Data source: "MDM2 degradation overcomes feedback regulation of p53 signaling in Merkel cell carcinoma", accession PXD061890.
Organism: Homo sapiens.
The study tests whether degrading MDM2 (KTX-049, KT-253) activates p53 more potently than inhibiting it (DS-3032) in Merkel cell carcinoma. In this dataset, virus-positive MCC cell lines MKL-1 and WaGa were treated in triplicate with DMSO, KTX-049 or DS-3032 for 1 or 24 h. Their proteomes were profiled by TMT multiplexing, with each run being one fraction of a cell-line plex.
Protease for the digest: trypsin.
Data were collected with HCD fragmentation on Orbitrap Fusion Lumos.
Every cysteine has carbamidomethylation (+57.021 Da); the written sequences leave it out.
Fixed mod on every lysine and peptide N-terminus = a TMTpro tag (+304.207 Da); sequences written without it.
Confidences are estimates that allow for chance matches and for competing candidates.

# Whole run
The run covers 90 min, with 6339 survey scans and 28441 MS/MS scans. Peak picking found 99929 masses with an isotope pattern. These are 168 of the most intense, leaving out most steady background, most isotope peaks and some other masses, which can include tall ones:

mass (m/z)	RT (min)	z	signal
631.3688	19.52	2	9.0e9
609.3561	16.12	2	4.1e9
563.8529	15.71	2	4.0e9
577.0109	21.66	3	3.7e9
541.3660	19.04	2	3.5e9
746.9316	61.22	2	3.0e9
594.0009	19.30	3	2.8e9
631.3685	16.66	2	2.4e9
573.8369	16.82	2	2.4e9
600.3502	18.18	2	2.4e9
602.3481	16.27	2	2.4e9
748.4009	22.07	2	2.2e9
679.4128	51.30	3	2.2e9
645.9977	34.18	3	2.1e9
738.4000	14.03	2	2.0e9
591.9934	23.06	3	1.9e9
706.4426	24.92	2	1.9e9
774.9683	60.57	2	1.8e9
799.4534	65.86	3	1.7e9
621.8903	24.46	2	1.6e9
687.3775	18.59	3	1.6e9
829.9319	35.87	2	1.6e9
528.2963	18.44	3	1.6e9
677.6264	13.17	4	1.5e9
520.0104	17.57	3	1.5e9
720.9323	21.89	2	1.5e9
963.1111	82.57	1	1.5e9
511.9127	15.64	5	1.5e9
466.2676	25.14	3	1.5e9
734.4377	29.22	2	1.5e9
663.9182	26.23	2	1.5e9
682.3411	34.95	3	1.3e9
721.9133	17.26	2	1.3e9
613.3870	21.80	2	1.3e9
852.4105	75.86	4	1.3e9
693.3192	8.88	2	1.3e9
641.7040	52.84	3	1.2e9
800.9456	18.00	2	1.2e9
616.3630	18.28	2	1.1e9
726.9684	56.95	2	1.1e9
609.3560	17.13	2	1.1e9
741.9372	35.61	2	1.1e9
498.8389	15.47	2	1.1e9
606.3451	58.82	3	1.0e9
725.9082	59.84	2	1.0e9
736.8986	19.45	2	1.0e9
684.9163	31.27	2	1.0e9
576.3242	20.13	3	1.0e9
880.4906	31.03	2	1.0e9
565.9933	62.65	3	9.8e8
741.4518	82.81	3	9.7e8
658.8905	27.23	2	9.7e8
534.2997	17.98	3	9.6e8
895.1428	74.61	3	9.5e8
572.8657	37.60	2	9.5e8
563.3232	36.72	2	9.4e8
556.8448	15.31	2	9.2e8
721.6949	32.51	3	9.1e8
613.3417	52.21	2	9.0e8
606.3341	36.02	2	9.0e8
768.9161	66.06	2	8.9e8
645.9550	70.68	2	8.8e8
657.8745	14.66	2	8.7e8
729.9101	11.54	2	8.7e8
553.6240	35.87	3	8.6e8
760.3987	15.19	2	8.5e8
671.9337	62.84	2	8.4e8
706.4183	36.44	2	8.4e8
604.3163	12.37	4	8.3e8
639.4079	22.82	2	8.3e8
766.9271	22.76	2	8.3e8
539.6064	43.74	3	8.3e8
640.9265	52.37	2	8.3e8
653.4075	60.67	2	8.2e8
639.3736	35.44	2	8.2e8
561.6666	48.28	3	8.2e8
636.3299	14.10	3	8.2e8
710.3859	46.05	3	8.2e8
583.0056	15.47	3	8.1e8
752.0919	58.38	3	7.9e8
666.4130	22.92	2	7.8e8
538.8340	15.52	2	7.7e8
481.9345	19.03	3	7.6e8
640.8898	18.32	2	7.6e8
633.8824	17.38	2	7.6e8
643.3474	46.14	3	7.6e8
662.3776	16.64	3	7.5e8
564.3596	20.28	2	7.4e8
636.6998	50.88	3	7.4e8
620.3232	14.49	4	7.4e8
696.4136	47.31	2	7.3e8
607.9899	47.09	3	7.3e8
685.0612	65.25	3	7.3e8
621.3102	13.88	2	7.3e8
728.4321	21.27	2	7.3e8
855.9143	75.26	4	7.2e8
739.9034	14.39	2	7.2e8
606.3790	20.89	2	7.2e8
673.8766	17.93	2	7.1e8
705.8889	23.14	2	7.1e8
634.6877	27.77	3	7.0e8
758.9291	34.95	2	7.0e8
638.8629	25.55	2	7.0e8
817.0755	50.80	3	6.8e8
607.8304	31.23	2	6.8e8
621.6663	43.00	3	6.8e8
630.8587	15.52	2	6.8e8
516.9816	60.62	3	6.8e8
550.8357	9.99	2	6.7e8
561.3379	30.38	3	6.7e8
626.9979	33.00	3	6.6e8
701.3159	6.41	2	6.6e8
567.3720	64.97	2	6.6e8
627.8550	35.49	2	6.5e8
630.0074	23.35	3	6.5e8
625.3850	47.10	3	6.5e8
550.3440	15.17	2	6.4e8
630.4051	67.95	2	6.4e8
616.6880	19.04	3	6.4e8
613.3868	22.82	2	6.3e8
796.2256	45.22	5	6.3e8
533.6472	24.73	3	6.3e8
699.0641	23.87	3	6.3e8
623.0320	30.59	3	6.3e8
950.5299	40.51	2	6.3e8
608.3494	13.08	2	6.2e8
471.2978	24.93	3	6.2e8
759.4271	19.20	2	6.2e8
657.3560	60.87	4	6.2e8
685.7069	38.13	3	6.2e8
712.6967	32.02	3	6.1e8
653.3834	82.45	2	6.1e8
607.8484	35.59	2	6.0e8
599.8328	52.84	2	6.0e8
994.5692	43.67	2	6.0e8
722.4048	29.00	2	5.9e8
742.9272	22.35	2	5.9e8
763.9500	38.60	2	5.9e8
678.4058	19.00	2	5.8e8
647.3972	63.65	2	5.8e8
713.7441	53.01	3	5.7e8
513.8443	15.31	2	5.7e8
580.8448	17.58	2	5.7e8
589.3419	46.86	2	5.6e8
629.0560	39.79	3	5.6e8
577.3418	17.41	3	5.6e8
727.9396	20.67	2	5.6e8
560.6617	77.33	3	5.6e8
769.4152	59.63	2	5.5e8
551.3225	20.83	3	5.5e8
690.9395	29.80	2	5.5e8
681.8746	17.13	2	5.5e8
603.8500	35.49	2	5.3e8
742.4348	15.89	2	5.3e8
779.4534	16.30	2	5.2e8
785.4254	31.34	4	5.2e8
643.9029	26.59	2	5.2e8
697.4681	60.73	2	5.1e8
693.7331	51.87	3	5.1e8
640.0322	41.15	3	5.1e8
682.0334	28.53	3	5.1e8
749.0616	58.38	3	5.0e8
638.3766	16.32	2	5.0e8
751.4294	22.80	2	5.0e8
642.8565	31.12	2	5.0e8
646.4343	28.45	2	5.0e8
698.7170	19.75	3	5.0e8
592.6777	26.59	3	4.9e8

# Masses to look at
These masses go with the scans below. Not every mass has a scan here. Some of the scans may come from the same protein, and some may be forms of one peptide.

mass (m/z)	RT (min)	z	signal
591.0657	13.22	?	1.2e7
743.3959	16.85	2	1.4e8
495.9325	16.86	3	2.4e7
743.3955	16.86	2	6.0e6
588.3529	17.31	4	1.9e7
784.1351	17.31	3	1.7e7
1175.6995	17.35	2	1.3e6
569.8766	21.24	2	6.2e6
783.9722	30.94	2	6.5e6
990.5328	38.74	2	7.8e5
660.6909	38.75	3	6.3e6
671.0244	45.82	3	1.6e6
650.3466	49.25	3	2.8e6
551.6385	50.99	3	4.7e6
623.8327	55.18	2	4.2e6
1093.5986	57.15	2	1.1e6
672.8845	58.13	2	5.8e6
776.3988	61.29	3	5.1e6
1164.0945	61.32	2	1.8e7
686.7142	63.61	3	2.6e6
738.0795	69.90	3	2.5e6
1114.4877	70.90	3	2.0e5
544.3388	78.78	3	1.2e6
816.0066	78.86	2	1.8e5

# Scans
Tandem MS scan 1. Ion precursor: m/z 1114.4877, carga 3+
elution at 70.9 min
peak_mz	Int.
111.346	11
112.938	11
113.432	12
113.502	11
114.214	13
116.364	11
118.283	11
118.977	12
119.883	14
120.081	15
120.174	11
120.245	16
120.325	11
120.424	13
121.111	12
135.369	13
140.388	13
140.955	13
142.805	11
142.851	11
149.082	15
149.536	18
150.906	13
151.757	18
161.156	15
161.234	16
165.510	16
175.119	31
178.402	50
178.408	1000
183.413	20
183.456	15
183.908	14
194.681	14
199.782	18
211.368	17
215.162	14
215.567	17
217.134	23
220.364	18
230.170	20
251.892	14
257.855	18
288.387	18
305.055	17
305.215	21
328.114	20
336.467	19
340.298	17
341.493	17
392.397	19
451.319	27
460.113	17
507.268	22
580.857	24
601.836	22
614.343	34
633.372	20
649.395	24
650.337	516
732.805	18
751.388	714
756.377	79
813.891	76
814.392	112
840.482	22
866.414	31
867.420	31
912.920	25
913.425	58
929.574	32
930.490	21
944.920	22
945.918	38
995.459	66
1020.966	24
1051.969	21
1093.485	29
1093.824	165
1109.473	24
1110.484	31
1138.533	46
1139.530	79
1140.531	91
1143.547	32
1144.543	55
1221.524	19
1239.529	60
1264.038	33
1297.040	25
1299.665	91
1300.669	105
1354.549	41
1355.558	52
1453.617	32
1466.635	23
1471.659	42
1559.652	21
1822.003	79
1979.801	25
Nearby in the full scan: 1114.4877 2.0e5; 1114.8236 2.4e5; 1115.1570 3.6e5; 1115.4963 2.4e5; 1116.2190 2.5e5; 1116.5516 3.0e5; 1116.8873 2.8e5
Hits:
- STRPFSGFDPDDM(+15.99)DVDEDEDPFGAFGR, 99%
Source protein: DnaJ homolog subfamily B member 5 (DNAJB5, O75953)
Fragment annotation: 120.081 [F immonium] | 175.119 [y1] | 305.215 [intact tag] | 328.114 [int. DPD] | 507.268 [y5] | 649.395 [b3] | 650.337 [b9^2] | 751.388 [y7] | 756.377 [b11^2] | 813.891 [b12^2] | 814.392 [b12^2 isotope] | 866.414 [y8] | 867.420 [y8 isotope] | 944.920 [b14^2] | 995.459 [y9] | 1051.969 [b16^2] | 1110.484 [y10] | 1221.524 [y11-H2O] | 1239.529 [y11] | 1299.665 [b9] | 1300.669 [b9 isotope] | 1354.549 [y12] | 1355.558 [y12 isotope] | 1453.617 [y13]

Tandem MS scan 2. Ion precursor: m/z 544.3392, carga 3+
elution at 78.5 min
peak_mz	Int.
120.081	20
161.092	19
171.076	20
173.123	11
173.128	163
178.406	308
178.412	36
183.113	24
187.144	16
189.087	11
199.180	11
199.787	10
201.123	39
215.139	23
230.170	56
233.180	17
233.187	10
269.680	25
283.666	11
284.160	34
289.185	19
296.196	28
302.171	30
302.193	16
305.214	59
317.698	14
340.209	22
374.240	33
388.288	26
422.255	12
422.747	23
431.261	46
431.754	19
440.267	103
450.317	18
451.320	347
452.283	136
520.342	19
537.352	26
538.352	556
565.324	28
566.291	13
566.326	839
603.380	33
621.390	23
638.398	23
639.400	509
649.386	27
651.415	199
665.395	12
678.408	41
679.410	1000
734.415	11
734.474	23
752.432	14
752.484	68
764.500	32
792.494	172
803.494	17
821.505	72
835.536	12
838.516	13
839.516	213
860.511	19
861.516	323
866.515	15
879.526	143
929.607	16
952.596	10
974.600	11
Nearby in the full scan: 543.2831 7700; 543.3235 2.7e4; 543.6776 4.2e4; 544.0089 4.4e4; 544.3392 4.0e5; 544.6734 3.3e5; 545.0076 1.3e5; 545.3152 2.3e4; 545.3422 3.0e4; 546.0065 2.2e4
Hits:
- FNLISLTSK, 99%
Source protein: Signal-induced proliferation-associated 1-like protein 3 (SIPA1L3, O60292)
Fragment annotation: 120.081 [F immonium] | 161.092 [int. TS-CO] | 171.076 [int. TS-H2O] | 173.128 [int. IS-CO] | 183.113 [int. IS-H2O] | 187.144 [int. LT-CO] | 189.087 [int. TS] | 201.123 [int. IS] | 215.139 [int. LT] | 269.680 [y2^2] | 284.160 [int. SLT-H2O] | 302.171 [int. SLT] | 305.214 [intact tag] | 451.320 [y1] | 452.283 [b1] | 520.342 [y2-H2O] | 538.352 [y2] | 566.326 [b2] | 621.390 [y3-H2O] | 639.400 [y3] | 651.415 [a3] | 679.410 [b3] | 734.474 [y4-H2O] | 752.484 [y4] | 764.500 [a4] | 792.494 [b4] | 821.505 [y5-H2O] | 839.516 [y5] | 861.516 [b5-H2O] | 879.526 [b5] | 952.596 [y6] | 974.600 [b6-H2O]

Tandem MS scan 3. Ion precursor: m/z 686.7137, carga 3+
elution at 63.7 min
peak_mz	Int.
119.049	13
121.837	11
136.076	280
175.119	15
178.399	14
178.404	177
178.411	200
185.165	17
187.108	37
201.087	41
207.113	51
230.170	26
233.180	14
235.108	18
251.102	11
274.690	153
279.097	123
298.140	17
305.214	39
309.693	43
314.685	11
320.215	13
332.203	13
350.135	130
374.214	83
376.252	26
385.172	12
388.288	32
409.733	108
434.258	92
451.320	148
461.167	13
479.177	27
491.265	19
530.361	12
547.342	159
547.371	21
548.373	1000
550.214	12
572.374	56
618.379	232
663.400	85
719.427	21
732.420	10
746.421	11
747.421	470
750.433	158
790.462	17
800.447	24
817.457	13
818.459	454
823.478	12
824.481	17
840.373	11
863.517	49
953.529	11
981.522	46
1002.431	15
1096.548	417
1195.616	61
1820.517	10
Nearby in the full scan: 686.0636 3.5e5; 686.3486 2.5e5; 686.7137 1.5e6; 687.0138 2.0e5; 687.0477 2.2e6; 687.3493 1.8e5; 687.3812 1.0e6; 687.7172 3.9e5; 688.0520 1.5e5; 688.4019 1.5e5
Hits:
- EIAEAYDVLSDPK, 99%
Source protein: DnaJ homolog subfamily B member 5 (DNAJB5, O75953)
Fragment annotation: 136.076 [Y immonium] | 201.087 [int. AE] | 207.113 [int. AY-CO] | 235.108 [int. AY] | 251.102 [int. YD-CO] | 274.690 [y2^2] | 279.097 [int. YD] | 305.214 [intact tag] | 332.203 [y3^2] | 350.135 [int. AYD] | 434.258 [b1] | 451.320 [y1] | 479.177 [int. EAYD] | 530.361 [y2-H2O] | 547.342 [b2] | 548.373 [y2] | 618.379 [b3] | 663.400 [y3] | 719.427 [a4] | 732.420 [y4-H2O] | 747.421 [b4] | 750.433 [y4] | 790.462 [a5] | 800.447 [b5-H2O] | 818.459 [b5] | 863.517 [y5] | 953.529 [a6] | 981.522 [b6] | 1096.548 [b7] | 1195.616 [b8]

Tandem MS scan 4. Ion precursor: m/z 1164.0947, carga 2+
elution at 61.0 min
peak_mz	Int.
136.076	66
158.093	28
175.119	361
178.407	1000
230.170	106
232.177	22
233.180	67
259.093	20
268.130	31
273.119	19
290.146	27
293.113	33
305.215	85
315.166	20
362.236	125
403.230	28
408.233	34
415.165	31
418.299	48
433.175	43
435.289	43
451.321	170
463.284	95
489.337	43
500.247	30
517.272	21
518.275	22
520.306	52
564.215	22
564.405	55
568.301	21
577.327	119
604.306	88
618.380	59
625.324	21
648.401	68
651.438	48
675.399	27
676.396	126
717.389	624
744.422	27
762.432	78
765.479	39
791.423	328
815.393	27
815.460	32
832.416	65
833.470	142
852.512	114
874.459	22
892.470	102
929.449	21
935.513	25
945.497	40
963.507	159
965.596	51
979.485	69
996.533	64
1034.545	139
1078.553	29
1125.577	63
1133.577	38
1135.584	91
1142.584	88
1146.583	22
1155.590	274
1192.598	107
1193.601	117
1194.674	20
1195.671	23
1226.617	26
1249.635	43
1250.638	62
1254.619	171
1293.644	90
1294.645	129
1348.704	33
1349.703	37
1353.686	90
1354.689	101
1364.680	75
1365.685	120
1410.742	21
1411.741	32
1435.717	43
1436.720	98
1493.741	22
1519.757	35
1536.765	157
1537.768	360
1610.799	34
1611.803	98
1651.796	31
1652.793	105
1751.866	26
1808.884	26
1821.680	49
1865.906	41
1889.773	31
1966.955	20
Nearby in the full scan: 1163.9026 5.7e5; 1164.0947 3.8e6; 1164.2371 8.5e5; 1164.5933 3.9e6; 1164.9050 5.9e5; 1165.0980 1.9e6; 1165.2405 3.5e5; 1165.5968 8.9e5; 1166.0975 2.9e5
Hits:
- GTGGVDTAATGGVFDISNLDR, 99%
Source protein: Creatine kinase U-type, mitochondrial (CKMT1A, P12532)
Fragment annotation: 158.093 [y1-NH3] | 175.119 [y1] | 273.119 [y2-NH3] | 290.146 [y2] | 305.215 [intact tag] | 315.166 [int. ISN] | 362.236 [b1] | 403.230 [y3] | 435.289 [a2] | 463.284 [b2] | 500.247 [y4-NH3] | 517.272 [y4] | 520.306 [b3] | 577.327 [b4] | 604.306 [y5] | 648.401 [a5] | 676.396 [b5] | 717.389 [y6] | 791.423 [b6] | 815.393 [y7-NH3] | 832.416 [y7] | 874.459 [b7-H2O] | 892.470 [b7] | 935.513 [a8] | 945.497 [b8-H2O] | 963.507 [b8] | 979.485 [y8] | 1034.545 [b9] | 1078.553 [y9] | 1135.584 [b10] | 1155.590 [p-NH3^2] | 1249.635 [b12] | 1250.638 [b12 isotope] | 1293.644 [y12] | 1294.645 [y12 isotope] | 1348.704 [b13] | 1349.703 [b13 isotope] | 1364.680 [y13] | 1365.685 [y13 isotope] | 1435.717 [y14] | 1536.765 [y15] | 1610.799 [b15] | 1651.796 [y16]

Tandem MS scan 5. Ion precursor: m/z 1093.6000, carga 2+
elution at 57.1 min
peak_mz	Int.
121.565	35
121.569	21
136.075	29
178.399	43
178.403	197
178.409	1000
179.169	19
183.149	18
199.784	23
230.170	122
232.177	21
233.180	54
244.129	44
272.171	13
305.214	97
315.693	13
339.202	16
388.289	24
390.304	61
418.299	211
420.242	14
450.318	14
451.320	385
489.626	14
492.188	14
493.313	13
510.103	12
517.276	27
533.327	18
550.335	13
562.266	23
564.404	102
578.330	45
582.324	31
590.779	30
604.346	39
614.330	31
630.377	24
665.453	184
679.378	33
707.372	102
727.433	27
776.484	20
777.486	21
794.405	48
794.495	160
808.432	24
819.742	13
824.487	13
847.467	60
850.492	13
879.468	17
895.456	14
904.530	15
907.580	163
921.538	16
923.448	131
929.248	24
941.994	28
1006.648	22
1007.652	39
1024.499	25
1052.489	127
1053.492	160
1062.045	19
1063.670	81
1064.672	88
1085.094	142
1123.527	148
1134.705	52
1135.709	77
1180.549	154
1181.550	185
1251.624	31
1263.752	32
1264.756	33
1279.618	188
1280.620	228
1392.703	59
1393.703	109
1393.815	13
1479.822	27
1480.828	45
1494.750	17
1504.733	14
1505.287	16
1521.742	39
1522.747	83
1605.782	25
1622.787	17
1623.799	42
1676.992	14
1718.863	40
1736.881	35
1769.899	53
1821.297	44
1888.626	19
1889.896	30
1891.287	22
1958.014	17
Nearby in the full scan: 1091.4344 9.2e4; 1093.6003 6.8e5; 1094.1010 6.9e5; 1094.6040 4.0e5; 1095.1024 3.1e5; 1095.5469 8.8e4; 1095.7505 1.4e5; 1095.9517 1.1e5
Hits:
- LCESEEAGVIETIK, 99%
Source protein: Tetratricopeptide repeat protein 39C (TTC39C, Q8N584)
Fragment annotation: 305.214 [intact tag] | 390.304 [a1] | 418.299 [b1] | 451.320 [y1] | 550.335 [a2] | 564.404 [y2] | 578.330 [b2] | 665.453 [y3] | 679.378 [a3] | 707.372 [b3] | 776.484 [y4-H2O] | 794.405 [b4] | 794.495 [y4] | 895.456 [a5] | 907.580 [y5] | 923.448 [b5] | 1006.648 [y6] | 1024.499 [a6] | 1052.489 [b6] | 1053.492 [b6 isotope] | 1063.670 [y7] | 1064.672 [y7 isotope] | 1085.094 [p-NH3^2] | 1123.527 [b7] | 1134.705 [y8] | 1180.549 [b8] | 1181.550 [b8 isotope] | 1251.624 [a9] | 1263.752 [y9] | 1264.756 [y9 isotope] | 1279.618 [b9] | 1280.620 [b9 isotope] | 1392.703 [b10] | 1479.822 [y11] | 1480.828 [y11 isotope] | 1521.742 [b11] | 1622.787 [b12]

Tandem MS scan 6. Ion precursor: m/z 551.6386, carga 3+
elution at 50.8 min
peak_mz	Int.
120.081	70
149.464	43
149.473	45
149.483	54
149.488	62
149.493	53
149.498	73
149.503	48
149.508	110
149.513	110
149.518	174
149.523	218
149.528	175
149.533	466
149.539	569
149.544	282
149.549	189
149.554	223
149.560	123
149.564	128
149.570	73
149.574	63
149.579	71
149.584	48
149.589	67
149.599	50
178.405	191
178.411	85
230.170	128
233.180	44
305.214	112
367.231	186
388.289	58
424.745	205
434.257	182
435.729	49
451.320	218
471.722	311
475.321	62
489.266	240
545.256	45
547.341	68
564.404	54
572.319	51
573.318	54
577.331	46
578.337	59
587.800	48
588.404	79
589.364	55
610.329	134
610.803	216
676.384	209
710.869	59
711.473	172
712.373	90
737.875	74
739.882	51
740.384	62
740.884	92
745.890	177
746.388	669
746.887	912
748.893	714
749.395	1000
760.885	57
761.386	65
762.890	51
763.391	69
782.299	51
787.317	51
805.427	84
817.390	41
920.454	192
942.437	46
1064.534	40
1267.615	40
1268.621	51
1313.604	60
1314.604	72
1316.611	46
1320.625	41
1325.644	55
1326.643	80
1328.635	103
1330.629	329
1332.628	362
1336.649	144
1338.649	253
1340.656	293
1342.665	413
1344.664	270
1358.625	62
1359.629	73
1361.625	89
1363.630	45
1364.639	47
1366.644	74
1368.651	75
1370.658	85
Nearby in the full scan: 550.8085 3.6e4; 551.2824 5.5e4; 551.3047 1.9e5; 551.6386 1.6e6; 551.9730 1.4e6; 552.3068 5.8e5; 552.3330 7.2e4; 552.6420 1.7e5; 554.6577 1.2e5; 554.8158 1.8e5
Hits:
- ELEEDFIK + a sodium ion in place of a proton (+21.982 Da) (site open), 40%
Source protein: Coactosin-like protein (COTL1, Q14019), if the peptide is right
Fragment annotation: 120.081 [F immonium] | 305.214 [intact tag] | 424.745 [y4^2] | 434.257 [b1] | 451.320 [y1] | 489.266 [y5^2] | 547.341 [b2] | 564.404 [y2] | 610.329 [y7^2] | 676.384 [b3] | 711.473 [y3] | 805.427 [b4] | 942.437 [b5]

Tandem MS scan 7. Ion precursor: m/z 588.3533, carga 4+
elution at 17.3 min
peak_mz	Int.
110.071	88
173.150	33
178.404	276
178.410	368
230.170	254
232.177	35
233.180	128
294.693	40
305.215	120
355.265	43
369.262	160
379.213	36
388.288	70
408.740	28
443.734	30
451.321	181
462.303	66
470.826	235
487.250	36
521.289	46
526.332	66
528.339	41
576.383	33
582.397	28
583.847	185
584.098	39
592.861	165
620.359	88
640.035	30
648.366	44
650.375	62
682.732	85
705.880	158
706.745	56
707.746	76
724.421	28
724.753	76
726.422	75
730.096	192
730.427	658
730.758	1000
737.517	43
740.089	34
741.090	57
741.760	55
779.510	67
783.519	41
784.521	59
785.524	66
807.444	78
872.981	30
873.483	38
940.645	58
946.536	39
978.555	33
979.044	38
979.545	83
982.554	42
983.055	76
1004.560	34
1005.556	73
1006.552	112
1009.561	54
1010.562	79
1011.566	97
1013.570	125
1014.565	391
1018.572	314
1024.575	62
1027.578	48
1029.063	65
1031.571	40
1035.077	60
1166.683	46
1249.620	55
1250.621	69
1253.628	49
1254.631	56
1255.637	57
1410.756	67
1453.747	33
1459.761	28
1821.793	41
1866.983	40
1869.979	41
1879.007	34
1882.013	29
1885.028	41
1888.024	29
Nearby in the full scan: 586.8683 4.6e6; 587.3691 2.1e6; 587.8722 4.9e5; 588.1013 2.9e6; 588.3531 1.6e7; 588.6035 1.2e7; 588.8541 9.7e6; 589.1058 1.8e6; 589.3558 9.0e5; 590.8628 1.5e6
Hits:
- KWQDEDGKK, 99%
Source protein: Large ribosomal subunit protein uL3 (RPL3, P39023)
Fragment annotation: 305.215 [intact tag] | 369.262 [b1^2] | 451.321 [y1] | 462.303 [b2^2] | 470.826 [y3^2] | 526.332 [b3^2] | 528.339 [y4^2] | 583.847 [b4^2] | 584.098 [p-NH3^4] | 592.861 [y5^2] | 648.366 [b5^2] | 650.375 [y6^2] | 705.880 [b6^2] | 737.517 [b1] | 807.444 [y8^2] | 940.645 [y3] | 1166.683 [b4] | 1410.756 [b6]

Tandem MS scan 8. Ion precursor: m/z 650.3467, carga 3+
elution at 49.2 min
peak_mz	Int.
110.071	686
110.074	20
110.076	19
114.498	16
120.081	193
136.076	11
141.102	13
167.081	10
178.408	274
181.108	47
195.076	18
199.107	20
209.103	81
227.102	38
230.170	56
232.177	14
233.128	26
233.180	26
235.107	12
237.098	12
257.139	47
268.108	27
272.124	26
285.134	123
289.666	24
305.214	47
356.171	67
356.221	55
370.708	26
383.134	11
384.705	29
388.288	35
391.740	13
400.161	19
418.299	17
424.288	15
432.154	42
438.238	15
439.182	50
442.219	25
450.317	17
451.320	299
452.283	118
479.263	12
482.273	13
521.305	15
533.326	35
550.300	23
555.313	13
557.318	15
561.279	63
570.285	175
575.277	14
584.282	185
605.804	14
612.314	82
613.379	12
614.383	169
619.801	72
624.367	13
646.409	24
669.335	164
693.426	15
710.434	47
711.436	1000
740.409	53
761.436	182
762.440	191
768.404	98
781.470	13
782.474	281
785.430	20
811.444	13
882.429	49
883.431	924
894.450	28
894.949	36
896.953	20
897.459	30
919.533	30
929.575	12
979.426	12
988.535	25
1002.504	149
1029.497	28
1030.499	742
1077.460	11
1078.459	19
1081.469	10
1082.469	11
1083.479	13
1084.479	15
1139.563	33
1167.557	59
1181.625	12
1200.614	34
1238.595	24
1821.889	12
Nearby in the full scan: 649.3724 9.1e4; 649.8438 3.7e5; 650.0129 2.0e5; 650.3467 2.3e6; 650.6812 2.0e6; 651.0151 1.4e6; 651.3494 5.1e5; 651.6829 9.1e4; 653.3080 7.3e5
Hits:
- FCGVDFHAPYK, 99%
Source protein: tRNA pseudouridine synthase Pus10 (PUS10, Q3MIT2)
Fragment annotation: 110.071 [H immonium] | 120.081 [F immonium] | 136.076 [Y immonium] | 181.108 [int. HA-CO] | 209.103 [int. HA] | 257.139 [int. FH-CO] | 272.124 [int. GVD] | 285.134 [int. FH] | 305.214 [intact tag] | 356.171 [int. FHA] | 356.221 [y3^2] | 391.740 [y4^2] | 400.161 [int. DFH] | 424.288 [a1] | 432.154 [int. CGVD] | 451.320 [y1] | 452.283 [b1] | 575.277 [b7-H2O^2] | 584.282 [b7^2] | 612.314 [b2] | 614.383 [y2] | 619.801 [b8^2] | 669.335 [b3] | 693.426 [y3-H2O] | 711.436 [y3] | 740.409 [a4] | 768.404 [b4] | 782.474 [y4] | 883.431 [b5] | 919.533 [y5] | 1002.504 [a6] | 1030.499 [b6] | 1139.563 [a7] | 1167.557 [b7] | 1181.625 [y7] | 1238.595 [b8]

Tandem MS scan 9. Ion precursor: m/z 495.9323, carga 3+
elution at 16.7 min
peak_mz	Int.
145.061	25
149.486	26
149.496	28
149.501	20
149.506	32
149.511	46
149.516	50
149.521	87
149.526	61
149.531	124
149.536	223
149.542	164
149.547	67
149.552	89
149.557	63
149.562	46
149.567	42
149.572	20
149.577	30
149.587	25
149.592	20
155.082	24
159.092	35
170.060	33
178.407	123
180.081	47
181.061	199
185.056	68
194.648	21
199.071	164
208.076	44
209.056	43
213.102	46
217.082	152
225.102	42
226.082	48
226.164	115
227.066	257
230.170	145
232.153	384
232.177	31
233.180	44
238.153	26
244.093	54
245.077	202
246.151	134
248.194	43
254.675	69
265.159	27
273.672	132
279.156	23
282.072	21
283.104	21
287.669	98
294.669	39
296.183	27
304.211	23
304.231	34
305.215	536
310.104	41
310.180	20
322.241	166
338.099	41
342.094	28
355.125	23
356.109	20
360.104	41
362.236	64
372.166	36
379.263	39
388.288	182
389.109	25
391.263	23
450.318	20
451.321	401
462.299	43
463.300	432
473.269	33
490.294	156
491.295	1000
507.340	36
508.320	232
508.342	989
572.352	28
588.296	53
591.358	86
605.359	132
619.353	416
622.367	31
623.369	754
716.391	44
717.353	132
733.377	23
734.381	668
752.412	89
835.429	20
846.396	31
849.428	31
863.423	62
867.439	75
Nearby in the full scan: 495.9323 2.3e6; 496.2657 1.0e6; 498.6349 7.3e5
Hits:
- WQDEDGK, 99%
Source protein: Large ribosomal subunit protein uL3 (RPL3, P39023)
Fragment annotation: 159.092 [W immonium] | 217.082 [int. DE-CO] | 226.164 [y1^2] | 227.066 [int. DE-H2O] | 244.093 [int. QD] | 245.077 [int. DE] | 254.675 [y2^2] | 305.215 [intact tag] | 342.094 [int. DED-H2O] | 360.104 [int. DED] | 451.321 [y1] | 463.300 [a1] | 491.295 [b1] | 508.342 [y2] | 591.358 [a2] | 605.359 [y3-H2O] | 619.353 [b2] | 623.369 [y3] | 717.353 [b3-NH3] | 734.381 [b3] | 752.412 [y4] | 835.429 [a4] | 846.396 [b4-NH3] | 849.428 [y5-H2O] | 863.423 [b4] | 867.439 [y5]

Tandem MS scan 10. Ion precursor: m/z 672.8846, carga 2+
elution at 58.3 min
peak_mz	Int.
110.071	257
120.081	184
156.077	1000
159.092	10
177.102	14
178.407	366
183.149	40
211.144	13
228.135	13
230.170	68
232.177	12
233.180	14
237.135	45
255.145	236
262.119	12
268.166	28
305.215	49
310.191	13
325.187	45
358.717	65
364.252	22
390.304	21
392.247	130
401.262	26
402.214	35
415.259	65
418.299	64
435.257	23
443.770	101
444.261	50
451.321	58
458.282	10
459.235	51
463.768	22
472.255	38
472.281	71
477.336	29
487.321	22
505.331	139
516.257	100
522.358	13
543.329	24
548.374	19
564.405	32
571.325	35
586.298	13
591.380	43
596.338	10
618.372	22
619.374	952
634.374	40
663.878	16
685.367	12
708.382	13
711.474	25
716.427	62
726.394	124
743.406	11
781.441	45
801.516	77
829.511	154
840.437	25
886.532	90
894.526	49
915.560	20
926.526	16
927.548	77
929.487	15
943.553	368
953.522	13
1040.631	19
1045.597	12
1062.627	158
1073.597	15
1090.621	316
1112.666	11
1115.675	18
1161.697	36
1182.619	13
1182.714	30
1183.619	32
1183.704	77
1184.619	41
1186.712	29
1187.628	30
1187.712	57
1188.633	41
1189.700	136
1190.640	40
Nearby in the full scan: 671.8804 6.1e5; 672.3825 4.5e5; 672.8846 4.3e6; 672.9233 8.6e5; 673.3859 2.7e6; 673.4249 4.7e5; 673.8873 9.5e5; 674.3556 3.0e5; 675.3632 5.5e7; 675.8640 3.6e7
Hits:
- SINPLGGFVH, 99%
Source protein: Large ribosomal subunit protein uL3 (RPL3, P39023)
Fragment annotation: 110.071 [H immonium] | 120.081 [F immonium] | 156.077 [y1] | 183.149 [int. PL-CO] | 211.144 [int. PL] | 228.135 [int. IN] | 237.135 [y2-H2O] | 255.145 [y2] | 262.119 [int. GGF] | 268.166 [int. PLG] | 305.215 [intact tag] | 325.187 [int. INP] | 364.252 [a1] | 392.247 [b1] | 402.214 [y3] | 459.235 [y4] | 472.255 [int. PLGGF] | 477.336 [a2] | 487.321 [b2-H2O] | 505.331 [b2] | 516.257 [y5] | 571.325 [int. PLGGFV] | 591.380 [a3] | 619.374 [b3] | 663.878 [p-H2O^2] | 716.427 [b4] | 726.394 [y7] | 801.516 [a5] | 829.511 [b5] | 840.437 [y8] | 886.532 [b6] | 915.560 [a7] | 926.526 [b7-NH3] | 943.553 [b7] | 953.522 [y9] | 1062.627 [a8] | 1073.597 [b8-NH3] | 1090.621 [b8] | 1161.697 [a9] | 1189.700 [b9]

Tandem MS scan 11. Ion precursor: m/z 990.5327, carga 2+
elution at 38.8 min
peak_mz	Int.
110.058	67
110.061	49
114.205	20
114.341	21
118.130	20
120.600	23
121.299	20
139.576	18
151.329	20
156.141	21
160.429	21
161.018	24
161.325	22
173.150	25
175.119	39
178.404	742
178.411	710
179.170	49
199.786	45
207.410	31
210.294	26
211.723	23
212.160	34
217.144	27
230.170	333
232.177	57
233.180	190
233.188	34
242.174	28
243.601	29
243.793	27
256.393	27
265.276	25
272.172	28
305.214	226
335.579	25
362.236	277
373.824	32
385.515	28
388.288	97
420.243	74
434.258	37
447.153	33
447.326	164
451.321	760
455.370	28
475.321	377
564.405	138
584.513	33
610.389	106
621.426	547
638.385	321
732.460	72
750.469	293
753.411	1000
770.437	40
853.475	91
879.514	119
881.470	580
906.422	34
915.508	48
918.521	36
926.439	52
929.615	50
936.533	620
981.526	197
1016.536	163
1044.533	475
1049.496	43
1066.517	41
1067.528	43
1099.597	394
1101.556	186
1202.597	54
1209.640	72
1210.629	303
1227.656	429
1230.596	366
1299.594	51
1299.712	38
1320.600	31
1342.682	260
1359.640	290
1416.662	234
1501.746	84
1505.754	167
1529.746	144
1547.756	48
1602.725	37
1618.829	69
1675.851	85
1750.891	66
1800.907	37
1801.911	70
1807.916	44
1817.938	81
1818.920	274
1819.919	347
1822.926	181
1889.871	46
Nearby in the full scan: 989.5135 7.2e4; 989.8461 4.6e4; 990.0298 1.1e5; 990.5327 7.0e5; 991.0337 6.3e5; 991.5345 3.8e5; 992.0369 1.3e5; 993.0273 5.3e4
Hits:
- GLYDQYGEEGLK, 99%
Source protein: DnaJ homolog subfamily B member 5 (DNAJB5, O75953)
Fragment annotation: 305.214 [intact tag] | 362.236 [b1] | 447.326 [a2] | 451.321 [y1] | 475.321 [b2] | 564.405 [y2] | 610.389 [a3] | 621.426 [y3] | 638.385 [b3] | 732.460 [y4-H2O] | 750.469 [y4] | 753.411 [b4] | 853.475 [a5] | 879.514 [y5] | 881.470 [b5] | 918.521 [y6-H2O] | 936.533 [y6] | 981.526 [p-H2O^2] | 1016.536 [a6] | 1044.533 [b6] | 1099.597 [y7] | 1101.556 [b7] | 1202.597 [a8] | 1209.640 [y8-H2O] | 1210.629 [y8-NH3] | 1227.656 [y8] | 1230.596 [b8] | 1342.682 [y9] | 1359.640 [b9] | 1416.662 [b10] | 1501.746 [a11] | 1505.754 [y10] | 1529.746 [b11] | 1618.829 [y11]

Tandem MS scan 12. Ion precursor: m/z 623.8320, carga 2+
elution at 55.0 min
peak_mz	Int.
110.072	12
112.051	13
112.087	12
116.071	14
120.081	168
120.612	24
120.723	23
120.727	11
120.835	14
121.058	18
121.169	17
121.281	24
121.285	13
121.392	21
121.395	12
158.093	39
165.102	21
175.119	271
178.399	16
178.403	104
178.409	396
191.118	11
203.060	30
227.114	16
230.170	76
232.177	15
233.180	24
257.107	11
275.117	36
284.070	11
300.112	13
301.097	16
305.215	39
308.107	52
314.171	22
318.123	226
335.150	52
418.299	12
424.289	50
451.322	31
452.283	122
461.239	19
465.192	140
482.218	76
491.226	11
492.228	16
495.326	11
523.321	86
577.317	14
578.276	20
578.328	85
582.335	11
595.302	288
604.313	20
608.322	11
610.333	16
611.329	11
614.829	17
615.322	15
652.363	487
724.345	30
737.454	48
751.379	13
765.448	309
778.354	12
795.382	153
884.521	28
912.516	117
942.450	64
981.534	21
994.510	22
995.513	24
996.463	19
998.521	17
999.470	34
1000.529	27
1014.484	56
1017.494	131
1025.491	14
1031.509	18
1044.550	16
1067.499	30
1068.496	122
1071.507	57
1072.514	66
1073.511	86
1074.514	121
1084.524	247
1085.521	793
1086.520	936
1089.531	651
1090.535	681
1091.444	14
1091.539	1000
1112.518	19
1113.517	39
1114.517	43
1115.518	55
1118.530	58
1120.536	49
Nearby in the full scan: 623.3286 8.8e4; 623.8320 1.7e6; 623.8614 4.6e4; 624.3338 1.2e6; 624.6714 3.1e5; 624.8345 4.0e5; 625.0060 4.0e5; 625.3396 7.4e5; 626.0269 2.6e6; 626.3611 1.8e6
Hits:
- FAEIFCR, 99%
Source protein: Signal-induced proliferation-associated 1-like protein 3 (SIPA1L3, O60292)
Fragment annotation: 112.087 [R-NH3 immonium] | 120.081 [F immonium] | 158.093 [y1-NH3] | 175.119 [y1] | 305.215 [intact tag] | 314.171 [int. AEI] | 318.123 [y2-NH3] | 335.150 [y2] | 424.289 [a1] | 452.283 [b1] | 461.239 [int. AEIF] | 465.192 [y3-NH3] | 482.218 [y3] | 495.326 [a2] | 523.321 [b2] | 578.276 [y4-NH3] | 595.302 [y4] | 614.829 [p-H2O^2] | 615.322 [p-NH3^2] | 652.363 [b3] | 724.345 [y5] | 737.454 [a4] | 765.448 [b4] | 778.354 [y6-NH3] | 795.382 [y6] | 884.521 [a5] | 912.516 [b5]

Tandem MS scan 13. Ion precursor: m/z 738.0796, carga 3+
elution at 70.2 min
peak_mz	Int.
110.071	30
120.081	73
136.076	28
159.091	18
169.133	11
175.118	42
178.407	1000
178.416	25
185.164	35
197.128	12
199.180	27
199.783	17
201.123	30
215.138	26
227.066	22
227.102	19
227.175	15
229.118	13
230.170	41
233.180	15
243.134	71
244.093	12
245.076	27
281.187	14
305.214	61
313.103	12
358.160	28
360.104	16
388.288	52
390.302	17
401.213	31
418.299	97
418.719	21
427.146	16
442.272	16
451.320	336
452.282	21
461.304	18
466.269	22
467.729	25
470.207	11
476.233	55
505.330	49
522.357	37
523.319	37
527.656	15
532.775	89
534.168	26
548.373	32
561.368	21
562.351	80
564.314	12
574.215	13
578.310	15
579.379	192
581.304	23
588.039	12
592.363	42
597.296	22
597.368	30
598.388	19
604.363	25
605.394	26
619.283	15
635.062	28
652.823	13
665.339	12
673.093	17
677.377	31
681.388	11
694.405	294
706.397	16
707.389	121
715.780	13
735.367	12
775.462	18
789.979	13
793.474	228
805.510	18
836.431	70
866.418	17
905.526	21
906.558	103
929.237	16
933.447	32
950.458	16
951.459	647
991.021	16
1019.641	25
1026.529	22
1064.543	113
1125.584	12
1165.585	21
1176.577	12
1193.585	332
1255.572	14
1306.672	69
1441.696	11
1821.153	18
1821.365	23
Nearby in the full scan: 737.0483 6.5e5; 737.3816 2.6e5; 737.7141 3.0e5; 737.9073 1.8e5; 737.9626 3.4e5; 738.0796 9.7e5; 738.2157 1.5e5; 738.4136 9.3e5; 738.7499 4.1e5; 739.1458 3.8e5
Hits:
- LSSDEDLEIIVDQK, 99%
Source protein: PEX5-related protein (PEX5L, Q8IYB4)
Fragment annotation: 199.180 [int. II-CO] | 201.123 [int. DL-CO] | 215.138 [int. LE-CO] | 227.066 [int. DE-H2O] | 227.175 [int. II] | 229.118 [int. DL] | 243.134 [int. LE] | 244.093 [int. DQ] | 245.076 [int. DE] | 305.214 [intact tag] | 358.160 [int. EDL] | 360.104 [int. DED] | 390.302 [a1] | 418.299 [b1] | 451.320 [y1] | 505.330 [b2] | 561.368 [y2-H2O] | 562.351 [y2-NH3] | 579.379 [y2] | 592.363 [b3] | 677.377 [y3-NH3] | 694.405 [y3] | 707.389 [b4] | 775.462 [y4-H2O] | 793.474 [y4] | 836.431 [b5] | 906.558 [y5] | 933.447 [b6-H2O] | 951.459 [b6] | 1019.641 [y6] | 1064.543 [b7] | 1165.585 [a8] | 1193.585 [b8] | 1306.672 [b9]

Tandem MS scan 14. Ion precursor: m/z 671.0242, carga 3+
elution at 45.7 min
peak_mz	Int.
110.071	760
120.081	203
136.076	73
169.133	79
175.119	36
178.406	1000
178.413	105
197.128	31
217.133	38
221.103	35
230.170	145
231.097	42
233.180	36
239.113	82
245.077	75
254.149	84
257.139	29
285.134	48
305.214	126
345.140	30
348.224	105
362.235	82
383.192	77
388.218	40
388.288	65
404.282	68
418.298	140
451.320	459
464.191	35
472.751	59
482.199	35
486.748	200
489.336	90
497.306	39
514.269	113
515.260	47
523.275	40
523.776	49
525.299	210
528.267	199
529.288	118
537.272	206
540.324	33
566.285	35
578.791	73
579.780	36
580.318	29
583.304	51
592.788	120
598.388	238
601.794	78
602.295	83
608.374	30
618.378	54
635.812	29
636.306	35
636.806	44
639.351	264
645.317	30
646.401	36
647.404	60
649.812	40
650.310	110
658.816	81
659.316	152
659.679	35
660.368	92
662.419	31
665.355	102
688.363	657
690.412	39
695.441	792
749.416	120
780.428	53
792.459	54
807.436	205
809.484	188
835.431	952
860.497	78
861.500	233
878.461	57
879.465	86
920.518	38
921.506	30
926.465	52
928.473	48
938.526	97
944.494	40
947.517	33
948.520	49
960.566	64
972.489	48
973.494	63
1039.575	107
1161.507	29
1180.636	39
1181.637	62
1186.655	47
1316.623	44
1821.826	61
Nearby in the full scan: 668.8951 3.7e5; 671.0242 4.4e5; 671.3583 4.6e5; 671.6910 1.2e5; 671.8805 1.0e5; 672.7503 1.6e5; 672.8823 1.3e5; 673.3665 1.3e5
Hits:
- GYYFHTENPFK, 99%
Source protein: PEX5-related protein (PEX5L, Q8IYB4)
Fragment annotation: 110.071 [H immonium] | 120.081 [F immonium] | 136.076 [Y immonium] | 221.103 [int. HT-H2O] | 231.097 [int. TE] | 239.113 [int. HT] | 257.139 [int. FH-CO] | 285.134 [int. FH] | 305.214 [intact tag] | 345.140 [int. TEN] | 348.224 [y3^2] | 362.235 [b1] | 451.320 [y1] | 482.199 [int. HTEN] | 486.748 [b5^2] | 497.306 [a2] | 525.299 [b2] | 528.267 [b6-H2O^2] | 537.272 [b6^2] | 592.788 [b7-H2O^2] | 598.388 [y2] | 601.794 [b7^2] | 602.295 [b7^2 isotope] | 649.812 [b8-H2O^2] | 658.816 [b8^2] | 660.368 [a3] | 665.355 [p-NH3^3] | 688.363 [b3] | 695.441 [y3] | 792.459 [y4-NH3] | 807.436 [a4] | 809.484 [y4] | 835.431 [b4] | 920.518 [y5-H2O] | 921.506 [y5-NH3] | 938.526 [y5] | 944.494 [a5] | 972.489 [b5] | 1039.575 [y6] | 1316.623 [b8]

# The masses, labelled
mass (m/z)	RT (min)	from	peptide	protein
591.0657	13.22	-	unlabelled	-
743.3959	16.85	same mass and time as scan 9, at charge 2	WQDEDGK	RPL3
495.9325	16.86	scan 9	WQDEDGK	RPL3
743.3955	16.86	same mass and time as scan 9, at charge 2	WQDEDGK	RPL3
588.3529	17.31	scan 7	KWQDEDGKK	RPL3
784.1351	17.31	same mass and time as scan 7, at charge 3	KWQDEDGKK	RPL3
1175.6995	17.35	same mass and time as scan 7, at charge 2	KWQDEDGKK	RPL3
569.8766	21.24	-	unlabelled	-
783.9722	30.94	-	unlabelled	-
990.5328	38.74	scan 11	GLYDQYGEEGLK	DNAJB5
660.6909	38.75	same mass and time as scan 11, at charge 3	GLYDQYGEEGLK	DNAJB5
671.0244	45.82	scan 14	GYYFHTENPFK	PEX5L
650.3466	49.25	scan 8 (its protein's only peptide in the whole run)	FCGVDFHAPYK	PUS10 (rests on one peptide)
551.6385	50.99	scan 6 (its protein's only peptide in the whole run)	ELEEDFIK with a sodium ion in place of a proton (+21.982 Da) (unlocalised) (only a guess)	COTL1, if the peptide is right (rests on one peptide)
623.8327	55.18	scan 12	FAEIFCR	SIPA1L3
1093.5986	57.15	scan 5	LCESEEAGVIETIK	TTC39C
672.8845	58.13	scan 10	SINPLGGFVH	RPL3
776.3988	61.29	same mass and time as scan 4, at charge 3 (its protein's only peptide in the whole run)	GTGGVDTAATGGVFDISNLDR	CKMT1A (rests on one peptide)
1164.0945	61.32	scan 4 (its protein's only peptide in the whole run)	GTGGVDTAATGGVFDISNLDR	CKMT1A (rests on one peptide)
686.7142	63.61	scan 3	EIAEAYDVLSDPK	DNAJB5
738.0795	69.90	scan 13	LSSDEDLEIIVDQK	PEX5L
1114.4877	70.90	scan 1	STRPFSGFDPDDM(+15.99)DVDEDEDPFGAFGR	DNAJB5
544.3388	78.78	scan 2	FNLISLTSK	SIPA1L3
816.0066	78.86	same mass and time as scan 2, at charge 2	FNLISLTSK	SIPA1L3

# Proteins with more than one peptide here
- Scans 1, 3 and 11: 3 peptides of DnaJ homolog subfamily B member 5 (DNAJB5, O75953). These scans cover residues 47-59, 62-73 and 117-143 of its 348 residues.
- Scans 2 and 12: 2 peptides of Signal-induced proliferation-associated 1-like protein 3 (SIPA1L3, O60292). These scans cover residues 844-852 and 1770-1776 of its 1781 residues.
- Scans 7, 9 and 10: 3 peptides of Large ribosomal subunit protein uL3 (RPL3, P39023). These scans cover residues 136-144 and 313-322 of its 403 residues.
- Scans 13 and 14: 2 peptides of PEX5-related protein (PEX5L, Q8IYB4). These scans cover residues 17-30 and 314-324 of its 626 residues.